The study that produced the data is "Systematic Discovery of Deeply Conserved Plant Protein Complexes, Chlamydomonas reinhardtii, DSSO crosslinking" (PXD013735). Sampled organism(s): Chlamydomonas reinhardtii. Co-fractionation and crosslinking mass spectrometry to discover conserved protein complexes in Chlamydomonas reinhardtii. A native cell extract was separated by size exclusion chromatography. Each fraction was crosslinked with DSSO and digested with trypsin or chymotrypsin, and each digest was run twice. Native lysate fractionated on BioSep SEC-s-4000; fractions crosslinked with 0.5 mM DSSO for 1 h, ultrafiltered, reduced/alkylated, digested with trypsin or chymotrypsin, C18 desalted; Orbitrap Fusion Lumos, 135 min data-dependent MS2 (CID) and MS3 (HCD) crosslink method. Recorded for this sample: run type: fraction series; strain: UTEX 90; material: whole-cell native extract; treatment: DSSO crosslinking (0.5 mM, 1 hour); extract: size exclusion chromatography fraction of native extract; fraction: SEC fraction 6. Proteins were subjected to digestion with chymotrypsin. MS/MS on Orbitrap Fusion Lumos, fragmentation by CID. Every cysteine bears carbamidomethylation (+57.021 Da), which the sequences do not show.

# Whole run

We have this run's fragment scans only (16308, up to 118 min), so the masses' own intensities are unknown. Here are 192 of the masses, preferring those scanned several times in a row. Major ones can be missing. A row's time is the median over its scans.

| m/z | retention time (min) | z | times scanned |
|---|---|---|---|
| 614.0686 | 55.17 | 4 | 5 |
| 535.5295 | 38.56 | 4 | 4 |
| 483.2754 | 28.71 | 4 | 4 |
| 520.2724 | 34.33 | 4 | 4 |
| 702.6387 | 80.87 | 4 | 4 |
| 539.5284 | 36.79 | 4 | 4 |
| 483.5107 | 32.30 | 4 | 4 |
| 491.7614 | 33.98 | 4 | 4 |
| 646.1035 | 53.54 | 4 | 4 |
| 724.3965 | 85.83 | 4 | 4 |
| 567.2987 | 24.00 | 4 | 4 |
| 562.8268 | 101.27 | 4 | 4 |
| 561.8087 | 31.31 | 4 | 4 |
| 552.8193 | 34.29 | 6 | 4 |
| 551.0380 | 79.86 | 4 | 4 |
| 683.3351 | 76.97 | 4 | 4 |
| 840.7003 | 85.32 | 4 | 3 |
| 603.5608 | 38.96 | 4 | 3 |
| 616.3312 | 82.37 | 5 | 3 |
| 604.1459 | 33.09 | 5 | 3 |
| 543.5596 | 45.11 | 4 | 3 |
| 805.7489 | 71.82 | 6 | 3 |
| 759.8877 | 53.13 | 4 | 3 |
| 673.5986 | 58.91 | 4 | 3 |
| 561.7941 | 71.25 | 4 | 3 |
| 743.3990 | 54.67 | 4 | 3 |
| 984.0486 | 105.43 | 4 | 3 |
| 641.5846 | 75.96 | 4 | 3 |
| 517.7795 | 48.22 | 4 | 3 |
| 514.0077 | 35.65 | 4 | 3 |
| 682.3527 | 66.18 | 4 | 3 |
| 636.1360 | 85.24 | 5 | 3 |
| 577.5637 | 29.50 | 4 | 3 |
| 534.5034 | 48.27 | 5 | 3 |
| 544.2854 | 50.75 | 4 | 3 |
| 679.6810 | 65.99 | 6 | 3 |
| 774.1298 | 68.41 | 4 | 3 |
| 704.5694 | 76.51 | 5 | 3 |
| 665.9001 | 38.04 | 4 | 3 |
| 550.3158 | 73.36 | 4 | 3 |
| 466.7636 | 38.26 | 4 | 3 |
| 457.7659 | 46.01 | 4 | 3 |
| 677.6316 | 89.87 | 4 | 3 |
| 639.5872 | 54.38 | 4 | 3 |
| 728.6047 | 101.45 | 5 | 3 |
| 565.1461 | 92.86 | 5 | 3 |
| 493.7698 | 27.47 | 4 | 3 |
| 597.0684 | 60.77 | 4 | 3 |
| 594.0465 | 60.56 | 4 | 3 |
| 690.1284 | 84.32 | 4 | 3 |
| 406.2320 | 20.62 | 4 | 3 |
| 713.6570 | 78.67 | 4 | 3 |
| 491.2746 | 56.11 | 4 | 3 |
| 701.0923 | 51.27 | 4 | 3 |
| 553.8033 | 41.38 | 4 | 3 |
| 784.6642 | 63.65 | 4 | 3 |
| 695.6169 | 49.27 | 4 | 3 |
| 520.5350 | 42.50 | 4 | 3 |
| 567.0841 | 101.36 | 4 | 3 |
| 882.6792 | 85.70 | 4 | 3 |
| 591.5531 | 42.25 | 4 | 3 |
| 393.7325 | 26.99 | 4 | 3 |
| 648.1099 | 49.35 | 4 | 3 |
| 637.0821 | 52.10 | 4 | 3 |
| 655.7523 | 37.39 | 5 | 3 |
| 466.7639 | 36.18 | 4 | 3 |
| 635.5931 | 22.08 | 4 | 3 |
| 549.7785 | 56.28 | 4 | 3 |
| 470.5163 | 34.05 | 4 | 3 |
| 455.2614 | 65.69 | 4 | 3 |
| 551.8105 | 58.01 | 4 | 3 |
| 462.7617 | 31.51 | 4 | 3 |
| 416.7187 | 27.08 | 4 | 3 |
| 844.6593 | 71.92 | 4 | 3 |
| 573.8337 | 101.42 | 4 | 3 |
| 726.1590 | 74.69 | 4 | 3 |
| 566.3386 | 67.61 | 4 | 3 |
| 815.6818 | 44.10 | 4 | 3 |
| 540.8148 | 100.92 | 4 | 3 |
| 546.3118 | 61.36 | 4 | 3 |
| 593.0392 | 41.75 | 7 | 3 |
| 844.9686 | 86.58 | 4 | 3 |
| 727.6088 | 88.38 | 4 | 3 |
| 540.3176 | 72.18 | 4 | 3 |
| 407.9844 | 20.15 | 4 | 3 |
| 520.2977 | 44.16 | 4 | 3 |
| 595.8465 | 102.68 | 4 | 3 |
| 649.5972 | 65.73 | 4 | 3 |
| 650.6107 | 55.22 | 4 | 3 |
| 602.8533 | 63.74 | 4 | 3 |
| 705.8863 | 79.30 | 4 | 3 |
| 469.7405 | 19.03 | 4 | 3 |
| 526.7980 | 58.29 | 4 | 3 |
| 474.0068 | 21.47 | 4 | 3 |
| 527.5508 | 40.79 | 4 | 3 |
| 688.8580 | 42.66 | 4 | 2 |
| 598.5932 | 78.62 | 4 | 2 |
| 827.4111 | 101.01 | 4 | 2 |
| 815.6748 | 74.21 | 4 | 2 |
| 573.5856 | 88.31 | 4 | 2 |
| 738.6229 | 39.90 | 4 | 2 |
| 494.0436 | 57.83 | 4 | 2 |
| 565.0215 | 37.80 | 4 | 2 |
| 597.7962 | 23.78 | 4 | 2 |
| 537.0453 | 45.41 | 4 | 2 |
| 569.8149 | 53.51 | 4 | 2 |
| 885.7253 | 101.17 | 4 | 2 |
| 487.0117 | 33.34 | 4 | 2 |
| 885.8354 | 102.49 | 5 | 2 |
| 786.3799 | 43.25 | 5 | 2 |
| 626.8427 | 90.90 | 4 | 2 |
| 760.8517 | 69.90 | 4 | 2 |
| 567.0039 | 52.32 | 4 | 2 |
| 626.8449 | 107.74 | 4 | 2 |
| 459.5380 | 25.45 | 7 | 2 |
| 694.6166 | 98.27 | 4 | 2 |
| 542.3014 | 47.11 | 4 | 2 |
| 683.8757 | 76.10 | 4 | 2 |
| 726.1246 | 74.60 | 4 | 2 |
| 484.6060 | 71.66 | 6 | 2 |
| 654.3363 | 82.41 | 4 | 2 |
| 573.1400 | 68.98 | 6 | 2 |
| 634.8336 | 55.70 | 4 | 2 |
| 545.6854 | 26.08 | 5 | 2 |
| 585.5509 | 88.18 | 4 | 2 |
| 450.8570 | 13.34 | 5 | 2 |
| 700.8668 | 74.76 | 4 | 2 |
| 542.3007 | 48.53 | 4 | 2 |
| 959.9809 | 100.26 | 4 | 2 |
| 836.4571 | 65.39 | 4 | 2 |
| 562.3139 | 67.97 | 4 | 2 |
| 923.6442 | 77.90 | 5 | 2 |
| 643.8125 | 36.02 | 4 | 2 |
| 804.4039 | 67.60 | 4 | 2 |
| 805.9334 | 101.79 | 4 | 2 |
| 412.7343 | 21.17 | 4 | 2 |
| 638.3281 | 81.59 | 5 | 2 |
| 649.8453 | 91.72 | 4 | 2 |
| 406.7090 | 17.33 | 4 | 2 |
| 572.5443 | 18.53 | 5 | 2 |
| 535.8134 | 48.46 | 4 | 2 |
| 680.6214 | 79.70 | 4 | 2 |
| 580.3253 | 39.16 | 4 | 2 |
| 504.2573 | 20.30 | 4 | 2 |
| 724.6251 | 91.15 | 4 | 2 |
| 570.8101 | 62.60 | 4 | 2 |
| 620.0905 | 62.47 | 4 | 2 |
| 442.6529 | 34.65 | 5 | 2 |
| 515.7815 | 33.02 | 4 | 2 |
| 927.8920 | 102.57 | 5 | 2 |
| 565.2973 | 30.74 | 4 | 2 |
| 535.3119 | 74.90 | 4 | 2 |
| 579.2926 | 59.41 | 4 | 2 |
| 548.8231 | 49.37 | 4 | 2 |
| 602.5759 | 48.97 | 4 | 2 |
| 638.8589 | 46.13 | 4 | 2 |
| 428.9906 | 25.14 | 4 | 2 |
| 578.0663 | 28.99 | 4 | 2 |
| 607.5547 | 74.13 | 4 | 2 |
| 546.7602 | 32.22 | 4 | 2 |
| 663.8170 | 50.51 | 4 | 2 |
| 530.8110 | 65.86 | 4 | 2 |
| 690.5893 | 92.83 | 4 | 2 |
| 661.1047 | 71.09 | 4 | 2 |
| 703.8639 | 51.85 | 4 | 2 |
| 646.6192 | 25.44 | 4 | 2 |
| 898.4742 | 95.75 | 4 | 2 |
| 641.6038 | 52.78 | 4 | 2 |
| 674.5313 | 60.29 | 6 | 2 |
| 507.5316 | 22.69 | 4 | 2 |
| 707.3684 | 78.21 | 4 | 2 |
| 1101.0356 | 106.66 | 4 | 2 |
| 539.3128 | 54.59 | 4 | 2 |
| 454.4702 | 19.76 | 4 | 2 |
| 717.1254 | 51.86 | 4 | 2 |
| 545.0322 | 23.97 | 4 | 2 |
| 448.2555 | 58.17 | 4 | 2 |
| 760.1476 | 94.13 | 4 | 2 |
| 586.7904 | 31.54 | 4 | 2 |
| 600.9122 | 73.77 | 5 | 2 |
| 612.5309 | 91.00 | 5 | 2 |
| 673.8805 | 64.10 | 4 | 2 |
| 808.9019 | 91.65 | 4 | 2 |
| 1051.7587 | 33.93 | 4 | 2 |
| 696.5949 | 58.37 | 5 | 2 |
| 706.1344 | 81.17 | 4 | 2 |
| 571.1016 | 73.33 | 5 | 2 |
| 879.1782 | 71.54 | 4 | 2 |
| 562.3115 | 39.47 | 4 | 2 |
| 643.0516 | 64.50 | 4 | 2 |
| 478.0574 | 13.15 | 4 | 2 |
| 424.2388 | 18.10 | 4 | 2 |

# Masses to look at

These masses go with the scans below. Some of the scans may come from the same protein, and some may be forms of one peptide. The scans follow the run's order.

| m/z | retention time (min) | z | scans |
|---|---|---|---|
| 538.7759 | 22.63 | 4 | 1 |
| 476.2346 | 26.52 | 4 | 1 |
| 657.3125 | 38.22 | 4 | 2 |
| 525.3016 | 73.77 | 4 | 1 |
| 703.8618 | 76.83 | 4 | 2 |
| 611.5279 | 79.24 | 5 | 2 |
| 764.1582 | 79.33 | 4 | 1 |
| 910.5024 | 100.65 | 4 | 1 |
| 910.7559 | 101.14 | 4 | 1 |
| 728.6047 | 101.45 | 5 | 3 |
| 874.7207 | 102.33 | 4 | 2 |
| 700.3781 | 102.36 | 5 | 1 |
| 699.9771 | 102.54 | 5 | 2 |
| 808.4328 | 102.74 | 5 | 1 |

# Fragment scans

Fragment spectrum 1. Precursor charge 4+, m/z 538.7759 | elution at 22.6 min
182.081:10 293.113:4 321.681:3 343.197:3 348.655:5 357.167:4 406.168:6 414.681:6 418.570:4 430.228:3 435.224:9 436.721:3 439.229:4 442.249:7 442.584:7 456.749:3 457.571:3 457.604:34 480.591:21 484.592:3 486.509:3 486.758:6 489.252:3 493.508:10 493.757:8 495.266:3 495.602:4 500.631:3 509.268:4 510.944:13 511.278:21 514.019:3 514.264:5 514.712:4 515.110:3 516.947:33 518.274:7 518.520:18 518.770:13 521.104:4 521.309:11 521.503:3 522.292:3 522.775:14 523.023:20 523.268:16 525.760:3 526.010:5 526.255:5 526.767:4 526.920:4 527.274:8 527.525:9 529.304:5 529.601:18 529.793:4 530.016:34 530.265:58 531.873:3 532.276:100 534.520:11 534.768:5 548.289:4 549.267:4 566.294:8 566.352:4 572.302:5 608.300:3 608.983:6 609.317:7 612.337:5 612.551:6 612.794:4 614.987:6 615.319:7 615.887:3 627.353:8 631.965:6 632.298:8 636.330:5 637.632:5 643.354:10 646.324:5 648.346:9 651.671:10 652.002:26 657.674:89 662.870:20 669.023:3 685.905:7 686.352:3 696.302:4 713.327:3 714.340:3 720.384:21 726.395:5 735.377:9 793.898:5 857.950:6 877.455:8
Top candidate: LKERDEARAALADM[Oxidation]KQQY (confidence 99%)
Interpreted peaks:
- y1 +Y, 182.081
- y4 +KQQ, 566.294
- y5 +M[Oxidation], 713.327
- y5++, 357.167
- y6++ +D, 414.681
- y16+++, 637.632
- b5++, 321.681
- b11++, 627.353
- b11+++, 418.570
- b12++ +A, 662.870
- b12+++, 442.249
- b13++ +D, 720.384
- b13+++, 480.591
- b14++ +M[Oxidation], 793.898
- b14+++, 529.601
- b15++ +K, 857.950
- b15+++, 572.302
- b16+++ +Q, 614.987
- b17+++ +Q, 657.674
- y2-NH3, 293.113
- y4-NH3, 549.267
- y5-NH3, 696.302
- y5-NH3++, 348.655
- y6-NH3++, 406.168
- precursor-CH4SO++++, 522.775
- precursor-NH3++++, 534.520
- b12+++ iso1, 442.584
- precursor-CH4SO++++ iso1, 523.023
- precursor-NH3++++ iso1, 534.768
- b16+++ iso1, 615.319

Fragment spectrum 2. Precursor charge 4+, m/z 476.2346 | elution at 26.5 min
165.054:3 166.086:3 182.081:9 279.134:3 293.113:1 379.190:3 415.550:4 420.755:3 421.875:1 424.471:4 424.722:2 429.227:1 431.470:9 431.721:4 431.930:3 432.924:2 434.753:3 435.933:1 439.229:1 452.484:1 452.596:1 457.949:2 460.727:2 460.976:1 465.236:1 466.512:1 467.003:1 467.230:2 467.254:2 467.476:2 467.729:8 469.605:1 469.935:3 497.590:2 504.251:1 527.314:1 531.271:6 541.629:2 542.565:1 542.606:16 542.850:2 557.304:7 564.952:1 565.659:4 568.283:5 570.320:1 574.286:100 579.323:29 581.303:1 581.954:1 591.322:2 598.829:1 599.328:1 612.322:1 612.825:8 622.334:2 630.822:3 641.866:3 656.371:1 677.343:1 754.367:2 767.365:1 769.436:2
Top candidate: KRFM[Oxidation]DAELQQRATEY (confidence 90%)
Interpreted peaks:
- y1 +Y, 182.081
- y6, 767.365
- b8++, 504.251
- b9++ +Q, 568.283
- b9+++, 379.190
- b10+++ +Q, 421.875
- b12+++ +RA, 497.590
- b13+++ +T, 531.271
- b14+++ +E, 574.286
- y2-H2O, 293.113

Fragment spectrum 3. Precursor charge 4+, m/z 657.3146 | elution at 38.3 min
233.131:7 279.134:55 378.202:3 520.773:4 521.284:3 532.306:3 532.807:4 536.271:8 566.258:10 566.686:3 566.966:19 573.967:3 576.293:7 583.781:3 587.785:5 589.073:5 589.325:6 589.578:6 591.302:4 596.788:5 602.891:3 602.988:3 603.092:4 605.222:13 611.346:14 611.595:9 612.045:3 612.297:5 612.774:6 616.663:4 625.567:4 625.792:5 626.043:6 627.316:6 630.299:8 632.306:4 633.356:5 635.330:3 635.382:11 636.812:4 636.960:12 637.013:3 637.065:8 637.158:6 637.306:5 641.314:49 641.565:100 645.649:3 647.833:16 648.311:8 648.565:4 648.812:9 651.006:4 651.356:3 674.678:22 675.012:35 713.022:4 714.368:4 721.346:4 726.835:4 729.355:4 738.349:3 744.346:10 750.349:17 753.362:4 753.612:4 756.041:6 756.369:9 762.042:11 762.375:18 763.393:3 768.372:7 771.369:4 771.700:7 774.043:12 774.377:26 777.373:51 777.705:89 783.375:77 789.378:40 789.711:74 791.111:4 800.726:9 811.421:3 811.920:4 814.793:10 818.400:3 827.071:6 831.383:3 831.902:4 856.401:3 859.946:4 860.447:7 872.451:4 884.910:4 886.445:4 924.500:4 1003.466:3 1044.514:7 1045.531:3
Top candidate: M[Oxidation]LDNDM[Oxidation]RPPPPGVISDRHTSVPY (confidence 99%)
Interpreted peaks:
- y2 +PY, 279.134
- y3 +V, 378.202
- y13++, 714.368
- y15++ +PP, 811.421
- y16++ +P, 859.946
- y18+++ +M[Oxidation]R, 674.678
- y19+++ +D, 713.022
- y21+++ +DN, 789.378
- y22+++ +L, 827.071
- b5, 605.222
- b13++, 726.835
- b14++ +I, 783.375
- b19+++, 721.346
- b20+++ +S, 750.349
- b14-H2O++, 774.377
- a2, 233.131
- precursor-CH4SO++++, 641.314
- precursor-CH4SO++++ iso1, 641.565
- y18+++ iso1, 675.012
- y21+++ iso1, 789.711
- y15++ iso1, 811.920
- y16++ iso1, 860.447

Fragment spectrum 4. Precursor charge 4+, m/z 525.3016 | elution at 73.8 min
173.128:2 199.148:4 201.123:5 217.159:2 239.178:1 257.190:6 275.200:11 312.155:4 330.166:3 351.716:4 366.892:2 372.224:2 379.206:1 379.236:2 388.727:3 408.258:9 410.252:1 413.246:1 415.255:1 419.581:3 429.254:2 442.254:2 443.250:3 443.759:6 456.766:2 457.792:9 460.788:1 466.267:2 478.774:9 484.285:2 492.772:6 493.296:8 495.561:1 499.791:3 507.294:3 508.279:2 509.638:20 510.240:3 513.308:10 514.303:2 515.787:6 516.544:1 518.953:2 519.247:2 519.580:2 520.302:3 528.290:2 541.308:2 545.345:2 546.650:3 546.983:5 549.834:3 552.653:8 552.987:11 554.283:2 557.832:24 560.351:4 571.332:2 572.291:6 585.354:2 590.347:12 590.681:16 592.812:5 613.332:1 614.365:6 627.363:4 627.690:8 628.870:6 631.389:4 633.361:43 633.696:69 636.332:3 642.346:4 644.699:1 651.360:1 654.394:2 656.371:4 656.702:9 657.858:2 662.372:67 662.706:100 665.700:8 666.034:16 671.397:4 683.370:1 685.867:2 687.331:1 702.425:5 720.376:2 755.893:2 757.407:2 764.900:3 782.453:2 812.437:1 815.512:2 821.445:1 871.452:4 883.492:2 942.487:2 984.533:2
Top candidate: ISELEGKNLAEVIAAGRSKL (confidence 99%)
Interpreted peaks:
- y5, 560.351
- y6 +A, 631.389
- y7 +A, 702.425
- y7++, 351.716
- y8 +I, 815.512
- y8++, 408.258
- y9++ +V, 457.792
- y11++ +AE, 557.832
- y11+++, 372.224
- y13++ +NL, 671.397
- y15+++ +GK, 509.638
- y16+++ +E, 552.653
- y17+++ +L, 590.347
- y18+++ +E, 633.361
- y19+++ +S, 662.372
- b2 +IS, 201.123
- b3 +E, 330.166
- b4 +L, 443.250
- b5 +E, 572.291
- b7 +GK, 757.407
- b7++, 379.206
- b8 +N, 871.452
- b9 +L, 984.533
- b9++, 492.772
- b10++ +A, 528.290
- b11++ +E, 592.812
- b12++ +V, 642.346
- b19+++, 656.371
- y10-H2O++, 513.308
- b3-H2O, 312.155
- b5-H2O, 554.283
- a2, 173.128
- a4, 415.255
- int(GRSK), 429.254
- y16+++ iso1, 552.987
- y17+++ iso1, 590.681
- y18+++ iso1, 633.696
- y19+++ iso1, 662.706

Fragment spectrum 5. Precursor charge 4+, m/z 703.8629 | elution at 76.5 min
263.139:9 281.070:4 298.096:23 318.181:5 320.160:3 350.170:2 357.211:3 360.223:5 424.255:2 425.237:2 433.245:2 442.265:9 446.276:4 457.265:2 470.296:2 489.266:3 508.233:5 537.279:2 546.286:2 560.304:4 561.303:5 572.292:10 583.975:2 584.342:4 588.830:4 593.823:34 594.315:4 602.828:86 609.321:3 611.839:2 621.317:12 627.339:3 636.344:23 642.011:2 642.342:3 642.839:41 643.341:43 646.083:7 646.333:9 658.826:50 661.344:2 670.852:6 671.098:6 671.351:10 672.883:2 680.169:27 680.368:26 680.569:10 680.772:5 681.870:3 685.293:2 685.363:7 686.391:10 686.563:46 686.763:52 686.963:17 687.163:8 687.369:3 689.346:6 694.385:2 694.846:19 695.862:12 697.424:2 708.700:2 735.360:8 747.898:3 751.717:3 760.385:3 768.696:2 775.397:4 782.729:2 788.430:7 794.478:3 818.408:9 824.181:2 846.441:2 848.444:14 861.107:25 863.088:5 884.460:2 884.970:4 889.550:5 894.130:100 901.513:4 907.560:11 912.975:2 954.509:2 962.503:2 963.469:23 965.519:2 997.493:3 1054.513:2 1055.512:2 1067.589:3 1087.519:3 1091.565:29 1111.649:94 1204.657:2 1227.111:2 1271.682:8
Top candidate: GGKANPTADDVNKILSSVGVEAEAEKVN (confidence 65%); or none of these (confidence 35%)
Interpreted peaks:
- y3 +KVN, 360.223
- y4 +E, 489.266
- y5 +A, 560.304
- y6 +E, 689.346
- y7 +A, 760.385
- b6++, 263.139
- b15++, 747.898
- b18++ +SSV, 884.460
- b19++ +G, 912.975
- b20++ +V, 962.503
- b20+++, 642.011
- b22+++ +EA, 708.700
- b23+++ +E, 751.717
- b24+++ +A, 775.397
- b25++ +E, 1227.111
- b25+++, 818.408
- b26+++ +K, 861.107
- b27+++ +V, 894.130
- y17-H2O++, 884.970
- b20+++ iso1, 642.342

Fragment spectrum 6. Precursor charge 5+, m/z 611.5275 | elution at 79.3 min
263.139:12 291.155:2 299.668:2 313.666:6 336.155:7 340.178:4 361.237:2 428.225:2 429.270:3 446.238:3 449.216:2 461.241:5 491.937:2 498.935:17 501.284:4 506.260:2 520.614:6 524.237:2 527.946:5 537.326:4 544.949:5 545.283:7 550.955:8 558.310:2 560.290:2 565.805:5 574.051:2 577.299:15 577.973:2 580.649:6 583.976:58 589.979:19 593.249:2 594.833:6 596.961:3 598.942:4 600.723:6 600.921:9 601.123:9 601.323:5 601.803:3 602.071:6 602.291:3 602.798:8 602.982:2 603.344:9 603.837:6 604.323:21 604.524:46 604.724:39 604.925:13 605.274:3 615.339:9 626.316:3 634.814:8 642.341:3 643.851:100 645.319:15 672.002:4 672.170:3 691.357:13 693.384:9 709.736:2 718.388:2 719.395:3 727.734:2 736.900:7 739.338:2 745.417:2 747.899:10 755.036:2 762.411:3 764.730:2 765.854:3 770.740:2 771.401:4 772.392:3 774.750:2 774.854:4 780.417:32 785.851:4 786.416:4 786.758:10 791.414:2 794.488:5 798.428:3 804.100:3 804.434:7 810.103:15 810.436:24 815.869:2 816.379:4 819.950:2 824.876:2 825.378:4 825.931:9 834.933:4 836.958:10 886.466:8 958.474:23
Top candidate: GGKANPTADDVNKILSSVGVEAEAEKVNKL (confidence 90%)
Interpreted peaks:
- y9++, 501.284
- y10++ +E, 565.805
- y11++ +V, 615.339
- y12++ +G, 643.851
- y13++ +V, 693.384
- y14++ +S, 736.900
- y15++ +S, 780.417
- y15+++, 520.614
- y16++ +L, 836.958
- y16+++, 558.310
- y20+++, 709.736
- y22+++ +DD, 786.416
- y23+++ +A, 810.103
- b5, 428.225
- b6++ +P, 263.139
- b7++ +T, 313.666
- b13++, 634.814
- b14++ +I, 691.357
- b14+++, 461.241
- b15++ +L, 747.899
- b15+++, 498.935
- b16++ +S, 791.414
- b16+++, 527.946
- b17++ +S, 834.933
- b18+++ +V, 589.979
- b8-H2O++, 340.178
- b17-H2O++, 825.931
- y23+++ iso1, 810.436

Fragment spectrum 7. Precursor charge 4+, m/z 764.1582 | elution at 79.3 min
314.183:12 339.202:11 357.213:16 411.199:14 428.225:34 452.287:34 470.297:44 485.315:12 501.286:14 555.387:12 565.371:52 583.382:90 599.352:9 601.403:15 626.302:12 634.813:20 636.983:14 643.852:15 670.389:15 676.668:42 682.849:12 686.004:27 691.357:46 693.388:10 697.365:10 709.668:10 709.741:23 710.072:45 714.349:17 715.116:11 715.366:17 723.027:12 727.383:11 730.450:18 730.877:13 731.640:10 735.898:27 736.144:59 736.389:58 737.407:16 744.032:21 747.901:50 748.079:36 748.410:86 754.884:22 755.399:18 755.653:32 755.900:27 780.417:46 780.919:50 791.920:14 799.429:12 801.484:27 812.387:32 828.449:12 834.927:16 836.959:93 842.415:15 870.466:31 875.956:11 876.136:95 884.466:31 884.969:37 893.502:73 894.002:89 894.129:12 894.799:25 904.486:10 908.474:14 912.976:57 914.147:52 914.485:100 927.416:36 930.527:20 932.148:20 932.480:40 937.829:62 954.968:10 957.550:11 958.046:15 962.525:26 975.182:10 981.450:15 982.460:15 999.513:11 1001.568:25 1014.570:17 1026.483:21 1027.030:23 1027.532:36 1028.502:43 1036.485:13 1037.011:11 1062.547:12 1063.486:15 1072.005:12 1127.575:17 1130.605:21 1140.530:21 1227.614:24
Same neutral mass as scan 6, in a different charge state and at about the same time. Recurring here: scan 6's b15++, b17++, y9++, y12++, y13++, y15++, y16++ and y20+++.
Top candidate: GGKANPTADDVNKILSSVGVEAEAEKVNKL (confidence 99%)
Interpreted peaks:
- y5, 601.403
- y6 +E, 730.450
- y7 +A, 801.484
- y8 +E, 930.527
- y9 +A, 1001.568
- y9++, 501.286
- y10 +E, 1130.605
- y12++ +GV, 643.852
- y13++ +V, 693.388
- y15++ +SS, 780.417
- y16++ +L, 836.959
- y17++ +I, 893.502
- y18++ +K, 957.550
- y19++ +N, 1014.570
- y20+++ +V, 709.741
- y21+++ +D, 748.079
- y25+++, 876.136
- y26+++ +N, 914.147
- y27+++ +A, 937.829
- b4, 314.183
- b5 +N, 428.225
- b8 +PTA, 697.365
- b9 +D, 812.387
- b10 +D, 927.416
- b11 +V, 1026.483
- b12 +N, 1140.530
- b13++ +K, 634.813
- b14++ +I, 691.357
- b15++ +L, 747.901
- b17++ +SS, 834.927
- b18++ +V, 884.466
- b19++ +G, 912.976
- b21++ +VE, 1027.030
- b22++ +A, 1062.547
- b27+++, 894.129
- b28+++ +N, 932.148
- y3-NH3, 357.213
- y16-NH3++, 828.449
- b5-NH3, 411.199
- b13-NH3++, 626.302
- b14-NH3++, 682.849
- b18-NH3++, 875.956
- y20+++ iso1, 710.072
- y21+++ iso1, 748.410
- y15++ iso1, 780.919
- b18++ iso1, 884.969
- y17++ iso1, 894.002
- y26+++ iso1, 914.485
- b28+++ iso1, 932.480
- y18++ iso1, 958.046
- b21++ iso1, 1027.532

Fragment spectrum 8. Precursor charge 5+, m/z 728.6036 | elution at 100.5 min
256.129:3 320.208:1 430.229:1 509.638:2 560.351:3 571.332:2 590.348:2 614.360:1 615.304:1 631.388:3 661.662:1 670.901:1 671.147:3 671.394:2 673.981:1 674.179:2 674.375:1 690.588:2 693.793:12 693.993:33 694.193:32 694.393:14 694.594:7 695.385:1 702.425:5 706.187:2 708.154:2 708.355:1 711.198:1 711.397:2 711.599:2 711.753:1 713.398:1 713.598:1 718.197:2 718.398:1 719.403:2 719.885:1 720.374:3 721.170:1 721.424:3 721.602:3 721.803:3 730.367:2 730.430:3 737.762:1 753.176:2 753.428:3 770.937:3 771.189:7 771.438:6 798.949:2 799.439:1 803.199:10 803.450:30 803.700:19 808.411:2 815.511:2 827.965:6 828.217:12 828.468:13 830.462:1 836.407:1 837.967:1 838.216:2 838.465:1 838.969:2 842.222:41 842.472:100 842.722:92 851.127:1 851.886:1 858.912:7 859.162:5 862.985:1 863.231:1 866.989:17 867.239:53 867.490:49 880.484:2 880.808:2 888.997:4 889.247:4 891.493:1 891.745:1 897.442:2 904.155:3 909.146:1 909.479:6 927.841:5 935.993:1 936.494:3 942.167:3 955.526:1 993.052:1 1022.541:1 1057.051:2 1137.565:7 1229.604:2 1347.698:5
Against scan 4, the neutral mass is about 1540.80 Da heavier. Recurring here: scan 4's y5, y6, y7, y8, y13++, y15+++ and y17+++.
Top candidate: SSVGVEAEAEKVNKLISELEGKNLAEVIAAGRSKL (confidence 90%)
Interpreted peaks:
- y5, 560.351
- y6 +A, 631.388
- y7 +A, 702.425
- y8 +I, 815.511
- y13++, 671.394
- y15+++ +GK, 509.638
- y16++ +E, 828.468
- y17+++ +L, 590.348
- y19++ +SE, 993.052
- y21+++ +LI, 737.762
- y32^5, 673.981
- y33^5 +V, 693.793
- y34^5 +S, 711.198
- b5, 430.229
- b18++, 935.993
- b20++ +LE, 1057.051
- b26+++, 909.146
- b27+++ +V, 942.167
- y6-NH3, 614.360
- b3-H2O, 256.129
- y32^5 iso1, 674.179
- y32^5 iso2, 674.375
- y33^5 iso1, 693.993
- y33^5 iso2, 694.193
- y33^5 iso3, 694.393
- y34^5 iso1, 711.397
- y34^5 iso2, 711.599

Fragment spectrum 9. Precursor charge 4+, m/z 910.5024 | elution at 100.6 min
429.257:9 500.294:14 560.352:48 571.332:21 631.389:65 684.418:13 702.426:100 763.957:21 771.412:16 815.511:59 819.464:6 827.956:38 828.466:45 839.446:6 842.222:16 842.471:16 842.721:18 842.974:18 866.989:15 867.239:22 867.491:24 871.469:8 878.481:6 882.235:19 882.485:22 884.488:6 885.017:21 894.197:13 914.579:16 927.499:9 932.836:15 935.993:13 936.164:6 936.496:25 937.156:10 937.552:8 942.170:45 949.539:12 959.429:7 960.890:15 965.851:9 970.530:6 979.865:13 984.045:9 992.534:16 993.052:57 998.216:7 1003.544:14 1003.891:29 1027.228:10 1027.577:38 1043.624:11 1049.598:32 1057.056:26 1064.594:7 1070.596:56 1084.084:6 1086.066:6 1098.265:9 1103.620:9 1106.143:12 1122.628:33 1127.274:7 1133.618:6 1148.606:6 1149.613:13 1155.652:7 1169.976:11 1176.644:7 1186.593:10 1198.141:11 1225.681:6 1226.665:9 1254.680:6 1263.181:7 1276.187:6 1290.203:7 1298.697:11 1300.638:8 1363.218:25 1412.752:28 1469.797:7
Same neutral mass as scan 8, at another charge and at about the same time. Recurring here: that scan's b18++, b20++, b27+++, y5, y6, y7, y8 and y19++.
Top candidate: SSVGVEAEAEKVNKLISELEGKNLAEVIAAGRSKL (confidence 99%)
Interpreted peaks:
- y5, 560.352
- y6 +A, 631.389
- y7 +A, 702.426
- y8 +I, 815.511
- y9 +V, 914.579
- y10 +E, 1043.624
- y15++, 763.957
- y17++ +LE, 885.017
- y18++ +E, 949.539
- y19++ +S, 993.052
- y20++ +I, 1049.598
- y21++ +L, 1106.143
- y25+++, 894.197
- y27+++ +AE, 960.890
- y29+++ +AE, 1027.577
- y30+++ +E, 1070.596
- y31+++ +V, 1103.620
- y32+++ +G, 1122.628
- y32++++, 842.222
- y33+++ +V, 1155.652
- y33++++, 866.989
- b10, 959.429
- b12 +KV, 1186.593
- b13 +N, 1300.638
- b15++ +KL, 771.412
- b16++ +I, 827.956
- b17++ +S, 871.469
- b18++ +E, 935.993
- b19++ +L, 992.534
- b20++ +E, 1057.056
- b22++ +GK, 1149.613
- b24++ +NL, 1263.181
- b25++ +A, 1298.697
- b26++ +E, 1363.218
- b27++ +V, 1412.752
- b27+++, 942.170
- b28+++ +I, 979.865
- b29+++ +A, 1003.544
- b30+++ +A, 1027.228
- b32+++ +GR, 1098.265
- b33+++ +S, 1127.274
- b34+++ +K, 1169.976
- y7-H2O, 684.418
- y16-H2O++, 819.464
- y19-H2O++, 984.045
- int(GRSK), 429.257
- y32++++ iso1, 842.471
- y32++++ iso2, 842.721
- y32++++ iso3, 842.974
- y33++++ iso1, 867.239
- y33++++ iso2, 867.491
- b18++ iso1, 936.496

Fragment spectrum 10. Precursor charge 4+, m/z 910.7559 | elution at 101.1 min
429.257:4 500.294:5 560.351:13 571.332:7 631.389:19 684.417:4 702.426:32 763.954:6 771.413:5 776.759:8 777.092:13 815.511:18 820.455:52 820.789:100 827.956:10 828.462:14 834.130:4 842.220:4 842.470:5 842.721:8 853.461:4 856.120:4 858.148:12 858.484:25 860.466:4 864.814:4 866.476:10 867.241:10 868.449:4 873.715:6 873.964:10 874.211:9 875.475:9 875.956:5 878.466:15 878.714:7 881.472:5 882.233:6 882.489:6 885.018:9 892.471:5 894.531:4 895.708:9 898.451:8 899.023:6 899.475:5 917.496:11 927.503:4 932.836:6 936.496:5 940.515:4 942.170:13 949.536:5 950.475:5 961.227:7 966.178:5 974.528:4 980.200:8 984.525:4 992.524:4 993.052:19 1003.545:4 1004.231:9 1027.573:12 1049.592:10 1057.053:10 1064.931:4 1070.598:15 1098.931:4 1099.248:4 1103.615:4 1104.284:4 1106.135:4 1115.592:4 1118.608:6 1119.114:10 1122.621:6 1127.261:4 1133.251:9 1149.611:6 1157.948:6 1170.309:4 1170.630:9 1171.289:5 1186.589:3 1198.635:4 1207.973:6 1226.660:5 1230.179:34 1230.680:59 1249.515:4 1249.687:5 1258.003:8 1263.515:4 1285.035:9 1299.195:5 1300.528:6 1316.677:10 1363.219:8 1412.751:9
Top candidate: SSVGVEAEAEKVNKLISELEGKNLAEVIAAGRSKL at M+1 (confidence 99%)
Interpreted peaks:
- y5, 560.351
- y6 +A, 631.389
- y7 +A, 702.426
- y8 +I, 815.511
- y15++, 763.954
- y17++ +LE, 885.018
- y18++ +E, 949.536
- y19++ +S, 993.052
- y20++ +I, 1049.592
- y21++ +L, 1106.135
- y29+++, 1027.573
- y30+++ +E, 1070.598
- y31+++ +V, 1103.615
- y32+++ +G, 1122.621
- y32++++, 842.220
- b12, 1186.589
- b15++ +NKL, 771.413
- b16++ +I, 827.956
- b19++ +SEL, 992.524
- b20++ +E, 1057.053
- b22++ +GK, 1149.611
- b26++, 1363.219
- b27++ +V, 1412.751
- b27+++, 942.170
- b29+++ +IA, 1003.545
- b33+++, 1127.261
- y7-H2O, 684.417
- int(GRSK), 429.257
- b16++ iso1, 828.462
- y32++++ iso1, 842.470
- y32++++ iso2, 842.721

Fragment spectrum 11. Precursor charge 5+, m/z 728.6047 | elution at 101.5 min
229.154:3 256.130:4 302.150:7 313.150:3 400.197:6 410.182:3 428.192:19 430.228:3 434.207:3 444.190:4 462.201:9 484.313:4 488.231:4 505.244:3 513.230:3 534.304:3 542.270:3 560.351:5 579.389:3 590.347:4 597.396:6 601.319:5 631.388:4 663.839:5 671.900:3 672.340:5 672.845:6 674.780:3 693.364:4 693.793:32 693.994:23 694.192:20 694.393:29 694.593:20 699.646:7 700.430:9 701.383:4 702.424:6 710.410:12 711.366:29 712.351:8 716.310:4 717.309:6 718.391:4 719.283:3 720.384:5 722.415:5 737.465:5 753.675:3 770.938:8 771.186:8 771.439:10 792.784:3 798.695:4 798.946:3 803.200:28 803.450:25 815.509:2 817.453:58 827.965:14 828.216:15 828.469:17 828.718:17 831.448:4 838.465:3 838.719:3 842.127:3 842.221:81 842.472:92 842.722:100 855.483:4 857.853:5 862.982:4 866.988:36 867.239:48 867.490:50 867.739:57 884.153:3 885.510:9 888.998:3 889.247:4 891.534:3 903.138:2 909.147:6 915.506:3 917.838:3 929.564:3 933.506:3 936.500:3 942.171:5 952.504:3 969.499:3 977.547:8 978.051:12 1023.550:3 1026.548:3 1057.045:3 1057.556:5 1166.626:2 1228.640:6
The same precursor as scan 8. Shared peaks include scan 8's b27+++, y5, y6, y7, y8, y16++, y17+++ and y33^5.
Top candidate: SSVGVEAEAEKVNKLISELEGKNLAEVIAAGRSKL (confidence 90%)
Interpreted peaks:
- y5, 560.351
- y6 +A, 631.388
- y7 +A, 702.424
- y8 +I, 815.509
- y16++, 828.469
- y17+++ +L, 590.347
- y33^5, 693.793
- b5, 430.228
- b20++, 1057.045
- b26+++, 909.147
- b27+++ +V, 942.171
- b3-H2O, 256.130
- b4-H2O, 313.150
- y33^5 iso1, 693.994
- y33^5 iso2, 694.192
- y33^5 iso3, 694.393
- b20++ iso1, 1057.556

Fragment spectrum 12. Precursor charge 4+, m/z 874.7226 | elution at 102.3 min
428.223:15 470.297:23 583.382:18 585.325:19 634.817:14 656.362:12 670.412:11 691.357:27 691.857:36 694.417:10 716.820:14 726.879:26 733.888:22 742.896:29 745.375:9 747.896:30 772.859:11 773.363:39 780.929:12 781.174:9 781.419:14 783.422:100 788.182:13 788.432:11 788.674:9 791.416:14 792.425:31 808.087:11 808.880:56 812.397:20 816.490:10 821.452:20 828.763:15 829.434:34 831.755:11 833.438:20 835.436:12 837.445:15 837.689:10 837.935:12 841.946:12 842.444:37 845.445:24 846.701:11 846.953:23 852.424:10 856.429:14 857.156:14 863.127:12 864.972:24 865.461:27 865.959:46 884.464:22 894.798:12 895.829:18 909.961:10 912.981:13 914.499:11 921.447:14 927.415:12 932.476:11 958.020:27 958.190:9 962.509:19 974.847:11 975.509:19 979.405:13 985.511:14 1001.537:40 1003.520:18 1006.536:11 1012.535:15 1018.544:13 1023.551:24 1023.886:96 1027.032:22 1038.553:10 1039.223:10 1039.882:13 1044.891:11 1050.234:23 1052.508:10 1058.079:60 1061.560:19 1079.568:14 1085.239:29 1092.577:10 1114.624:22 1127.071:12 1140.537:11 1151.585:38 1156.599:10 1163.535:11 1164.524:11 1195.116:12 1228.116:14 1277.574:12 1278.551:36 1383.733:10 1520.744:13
Against scan 7, this peptide measures about 442.26 Da heavier. Shared peaks include that scan's b10, b12, b13++, b14++, b15++, b18++, b19++ and b21++. Shifted by that mass, divided by the ion's charge: that scan's y12++ to 864.972 (y16++ here), y13++ to 914.499 (y17++ here), y15++ to 1001.537 (y19++ here), y16++ to 1058.079 (y20++ here), y17++ to 1114.624 (y21++ here).
Top candidate: GGKANPTADDVNKILSSVGVEAEAEKVNKLISEL (confidence 90%)
Interpreted peaks:
- y7, 816.490
- y16++, 864.972
- y17++ +V, 914.499
- y18++ +S, 958.020
- y19++ +S, 1001.537
- y20++ +L, 1058.079
- y21++ +I, 1114.624
- y24+++ +VNK, 857.156
- y29+++, 1023.551
- y30+++ +N, 1061.560
- y31+++ +A, 1085.239
- b5, 428.223
- b9, 812.397
- b10 +D, 927.415
- b12 +VN, 1140.537
- b13++ +K, 634.817
- b14++ +I, 691.357
- b15++ +L, 747.896
- b16++ +S, 791.416
- b18++ +SV, 884.464
- b19++ +G, 912.981
- b20++ +V, 962.509
- b21++ +E, 1027.032
- b23++ +AE, 1127.071
- b29+++, 974.847
- b30+++ +L, 1012.535
- b31+++ +I, 1050.234
- b14++ iso1, 691.857

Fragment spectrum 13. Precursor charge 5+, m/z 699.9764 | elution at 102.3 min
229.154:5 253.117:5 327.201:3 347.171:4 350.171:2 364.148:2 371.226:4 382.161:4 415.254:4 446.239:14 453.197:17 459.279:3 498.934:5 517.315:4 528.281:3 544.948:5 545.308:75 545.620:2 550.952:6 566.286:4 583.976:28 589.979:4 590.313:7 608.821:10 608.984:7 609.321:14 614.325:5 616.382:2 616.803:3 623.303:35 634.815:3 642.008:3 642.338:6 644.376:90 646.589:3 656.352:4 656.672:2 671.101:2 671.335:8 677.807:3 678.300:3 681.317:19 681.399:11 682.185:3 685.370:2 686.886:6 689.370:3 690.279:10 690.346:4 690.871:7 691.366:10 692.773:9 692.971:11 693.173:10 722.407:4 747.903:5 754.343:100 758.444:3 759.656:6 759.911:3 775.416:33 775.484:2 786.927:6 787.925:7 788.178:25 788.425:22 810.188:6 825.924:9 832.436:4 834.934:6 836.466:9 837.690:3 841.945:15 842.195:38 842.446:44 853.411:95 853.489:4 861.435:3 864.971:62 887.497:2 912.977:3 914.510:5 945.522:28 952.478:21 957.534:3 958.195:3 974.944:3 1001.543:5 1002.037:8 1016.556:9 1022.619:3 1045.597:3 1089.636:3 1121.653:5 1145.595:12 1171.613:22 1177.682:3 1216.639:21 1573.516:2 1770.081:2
Same neutral mass as scan 12, in a different charge state and at about the same time. Recurring here: scan 12's b13++, b14++, b15++, b19++, y16++, y17++ and y19++.
Top candidate: GGKANPTADDVNKILSSVGVEAEAEKVNKLISEL (confidence 90%)
Interpreted peaks:
- y11+++, 415.254
- y12++ +E, 686.886
- y13++ +A, 722.407
- y14++ +E, 786.927
- y15++ +V, 836.466
- y16++ +G, 864.971
- y17++ +V, 914.510
- y19++ +SS, 1001.543
- y27+++, 957.534
- b13++, 634.815
- b14++ +I, 691.366
- b15++ +L, 747.903
- b15+++, 498.934
- b17++ +SS, 834.934
- b18+++ +V, 589.979
- b19++ +G, 912.977
- b19+++, 608.984
- b20+++ +V, 642.008
- b17-H2O++, 825.924
- b18+++ iso1, 590.313
- b19+++ iso1, 609.321
- y19++ iso1, 1002.037

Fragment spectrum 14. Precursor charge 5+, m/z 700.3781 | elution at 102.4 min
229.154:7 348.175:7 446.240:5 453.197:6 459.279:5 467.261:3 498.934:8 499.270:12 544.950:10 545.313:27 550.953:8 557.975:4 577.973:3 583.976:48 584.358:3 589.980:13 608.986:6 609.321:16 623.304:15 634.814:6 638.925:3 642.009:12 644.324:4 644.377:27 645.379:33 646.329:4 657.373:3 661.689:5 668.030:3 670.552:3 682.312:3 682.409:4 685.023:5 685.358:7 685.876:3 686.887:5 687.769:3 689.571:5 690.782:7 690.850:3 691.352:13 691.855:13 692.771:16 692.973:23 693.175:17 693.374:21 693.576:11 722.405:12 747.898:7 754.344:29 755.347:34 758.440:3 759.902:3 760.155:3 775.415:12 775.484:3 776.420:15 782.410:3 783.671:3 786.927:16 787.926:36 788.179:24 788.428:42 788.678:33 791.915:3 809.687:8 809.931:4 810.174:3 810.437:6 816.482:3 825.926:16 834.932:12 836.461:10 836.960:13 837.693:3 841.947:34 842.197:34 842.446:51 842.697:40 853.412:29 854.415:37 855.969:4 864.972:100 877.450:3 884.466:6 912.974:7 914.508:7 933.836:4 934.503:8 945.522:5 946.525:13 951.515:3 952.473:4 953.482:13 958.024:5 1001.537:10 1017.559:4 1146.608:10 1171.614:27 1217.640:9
Top candidate: GGKANPTADDVNKILSSVGVEAEAEKVNKLISEL at M+2 (confidence 90%)
Interpreted peaks:
- y3 +SEL, 348.175
- y7, 816.482
- y12++, 686.887
- y13++ +A, 722.405
- y14++ +E, 786.927
- y15++ +V, 836.461
- y15+++, 557.975
- y16++ +G, 864.972
- y17++ +V, 914.508
- y18++ +S, 958.024
- y19++ +S, 1001.537
- y19+++, 668.030
- y26+++, 933.836
- b13++, 634.814
- b14++ +I, 691.352
- b15++ +L, 747.898
- b15+++, 498.934
- b17++ +SS, 834.932
- b18++ +V, 884.466
- b18+++, 589.980
- b19++ +G, 912.974
- b19+++, 608.986
- b20+++ +V, 642.009
- b21+++ +E, 685.023
- y16-H2O++, 855.969
- b16-H2O++, 782.410
- b17-H2O++, 825.926
- b15+++ iso1, 499.270
- b19+++ iso1, 609.321
- b21+++ iso1, 685.358
- b14++ iso1, 691.855
- y15++ iso1, 836.960

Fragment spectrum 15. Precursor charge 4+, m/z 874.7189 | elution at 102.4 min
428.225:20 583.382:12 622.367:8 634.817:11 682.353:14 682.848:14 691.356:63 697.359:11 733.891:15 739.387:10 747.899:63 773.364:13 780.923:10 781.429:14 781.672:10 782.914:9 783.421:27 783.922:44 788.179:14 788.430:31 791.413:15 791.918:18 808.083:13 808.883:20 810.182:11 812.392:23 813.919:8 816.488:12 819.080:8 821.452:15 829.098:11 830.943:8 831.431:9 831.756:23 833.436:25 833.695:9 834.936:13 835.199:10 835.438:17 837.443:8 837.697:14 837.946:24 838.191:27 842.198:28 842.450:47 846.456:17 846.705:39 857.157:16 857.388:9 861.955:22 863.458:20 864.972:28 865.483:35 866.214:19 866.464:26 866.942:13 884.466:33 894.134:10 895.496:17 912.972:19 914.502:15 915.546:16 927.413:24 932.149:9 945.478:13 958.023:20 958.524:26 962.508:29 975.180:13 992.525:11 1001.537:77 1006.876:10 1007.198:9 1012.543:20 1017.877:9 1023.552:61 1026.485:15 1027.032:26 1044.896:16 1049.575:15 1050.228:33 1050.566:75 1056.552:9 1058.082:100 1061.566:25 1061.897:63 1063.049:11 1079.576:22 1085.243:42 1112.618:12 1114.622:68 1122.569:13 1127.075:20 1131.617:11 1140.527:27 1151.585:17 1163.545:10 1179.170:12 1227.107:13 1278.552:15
The same neutral mass as scan 13, at another charge and at about the same time. Recurring here: scan 13's b13++, b14++, b15++, b17++, b19++, y16++, y17++ and y19++.
Top candidate: GGKANPTADDVNKILSSVGVEAEAEKVNKLISEL (confidence 99%)
Interpreted peaks:
- y7, 816.488
- y8 +V, 915.546
- y11++ +AEK, 622.367
- y16++, 864.972
- y17++ +V, 914.502
- y18++ +S, 958.023
- y19++ +S, 1001.537
- y20++ +L, 1058.082
- y21++ +I, 1114.622
- y24+++ +VNK, 857.157
- y25+++ +D, 895.496
- y29+++, 1023.552
- y30+++ +N, 1061.566
- y31+++ +A, 1085.243
- b5, 428.225
- b8 +PTA, 697.359
- b9 +D, 812.392
- b10 +D, 927.413
- b11 +V, 1026.485
- b12 +N, 1140.527
- b13++ +K, 634.817
- b14++ +I, 691.356
- b15++ +L, 747.899
- b16++ +S, 791.413
- b17++ +S, 834.936
- b18++ +V, 884.466
- b19++ +G, 912.972
- b20++ +V, 962.508
- b21++ +E, 1027.032
- b23++ +AE, 1127.075
- b25++ +AE, 1227.107
- b27+++ +KV, 894.134
- b28+++ +N, 932.149
- b30+++ +KL, 1012.543
- b31+++ +I, 1050.228
- y19-H2O++, 992.525
- y20-NH3++, 1049.575
- b14-H2O++, 682.353
- b14-NH3++, 682.848
- b15-NH3++, 739.387
- b16++ iso1, 791.918
- b17++ iso1, 835.438
- y18++ iso1, 958.524
- b31+++ iso1, 1050.566
- y30+++ iso1, 1061.897

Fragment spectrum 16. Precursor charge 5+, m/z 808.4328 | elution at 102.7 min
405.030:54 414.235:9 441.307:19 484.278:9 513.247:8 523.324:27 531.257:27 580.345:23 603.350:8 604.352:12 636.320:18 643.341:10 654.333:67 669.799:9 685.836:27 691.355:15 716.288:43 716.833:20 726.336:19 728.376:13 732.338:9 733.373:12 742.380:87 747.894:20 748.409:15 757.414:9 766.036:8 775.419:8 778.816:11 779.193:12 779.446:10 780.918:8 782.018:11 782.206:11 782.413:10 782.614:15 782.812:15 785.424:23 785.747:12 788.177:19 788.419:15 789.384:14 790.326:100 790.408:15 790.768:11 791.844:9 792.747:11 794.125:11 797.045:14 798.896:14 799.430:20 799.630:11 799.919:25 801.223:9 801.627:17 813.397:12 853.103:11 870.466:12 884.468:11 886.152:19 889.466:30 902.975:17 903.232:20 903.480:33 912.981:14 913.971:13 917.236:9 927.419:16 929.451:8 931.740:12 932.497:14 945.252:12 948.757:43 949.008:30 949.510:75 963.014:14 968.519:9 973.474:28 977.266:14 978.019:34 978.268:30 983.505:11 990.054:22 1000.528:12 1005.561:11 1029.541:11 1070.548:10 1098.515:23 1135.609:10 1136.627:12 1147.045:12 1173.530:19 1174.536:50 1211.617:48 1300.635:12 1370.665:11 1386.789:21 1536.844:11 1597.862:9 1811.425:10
Top candidate: GGKANPTADDVNKILSSVGVEAEAEKVNKLISELEGKNL at M+1 (confidence 45%); or none of these (confidence 55%)
Interpreted peaks:
- y8, 889.466
- y21++, 1135.609
- y21+++, 757.414
- y25+++, 886.152
- y37^5, 785.424
- b10, 927.419
- b14++, 691.355
- b15++ +L, 747.894
- b18++ +SSV, 884.468
- b19++ +G, 912.981
- y4-NH3, 414.235
- y17-NH3++, 949.008
- b16-H2O++, 782.413
- y17-NH3++ iso1, 949.510

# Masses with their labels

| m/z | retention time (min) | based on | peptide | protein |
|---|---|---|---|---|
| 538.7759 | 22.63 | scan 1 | LKERDEARAALADM[Oxidation]KQQY | Pre-mRNA-processing factor 19 (A8I9S6) |
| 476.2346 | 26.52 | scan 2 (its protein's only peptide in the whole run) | KRFM[Oxidation]DAELQQRATEY | Clathrin adaptor alpha/beta/gamma-adaptin appendage Ig-like subdomain domain-containing protein (A0A2K3D282) (rests on one peptide) |
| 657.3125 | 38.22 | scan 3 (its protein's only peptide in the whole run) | M[Oxidation]LDNDM[Oxidation]RPPPPGVISDRHTSVPY | Uncharacterized protein (A8HT91) (rests on one peptide) |
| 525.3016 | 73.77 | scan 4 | ISELEGKNLAEVIAAGRSKL | Uncharacterized protein (A8J0R4) |
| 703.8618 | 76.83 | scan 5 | GGKANPTADDVNKILSSVGVEAEAEKVN (uncertain) | Uncharacterized protein (A8J0R4), if the peptide is right |
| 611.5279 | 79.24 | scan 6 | GGKANPTADDVNKILSSVGVEAEAEKVNKL | Uncharacterized protein (A8J0R4) |
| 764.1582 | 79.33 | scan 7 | GGKANPTADDVNKILSSVGVEAEAEKVNKL | Uncharacterized protein (A8J0R4) |
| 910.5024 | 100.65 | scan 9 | SSVGVEAEAEKVNKLISELEGKNLAEVIAAGRSKL | Uncharacterized protein (A8J0R4) |
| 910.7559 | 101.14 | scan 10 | SSVGVEAEAEKVNKLISELEGKNLAEVIAAGRSKL at M+1 | Uncharacterized protein (A8J0R4) |
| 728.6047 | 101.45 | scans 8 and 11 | SSVGVEAEAEKVNKLISELEGKNLAEVIAAGRSKL | Uncharacterized protein (A8J0R4) |
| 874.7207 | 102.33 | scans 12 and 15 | GGKANPTADDVNKILSSVGVEAEAEKVNKLISEL | Uncharacterized protein (A8J0R4) |
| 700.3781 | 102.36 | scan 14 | GGKANPTADDVNKILSSVGVEAEAEKVNKLISEL at M+2 | Uncharacterized protein (A8J0R4) |
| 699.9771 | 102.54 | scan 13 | GGKANPTADDVNKILSSVGVEAEAEKVNKLISEL | Uncharacterized protein (A8J0R4) |
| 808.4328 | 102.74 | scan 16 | GGKANPTADDVNKILSSVGVEAEAEKVNKLISELEGKNL at M+1 (only a guess) | Uncharacterized protein (A8J0R4), if the peptide is right |

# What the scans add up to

- Scans 4, 6, 7, 8, 9, 10, 11, 12, 13, 14 and 15: 4 peptides of Uncharacterized protein (CHLRE_02g143050v5, A8J0R4). These scans cover residues 13-62 of its 109 residues. Scans 5 and 16 may belong here too.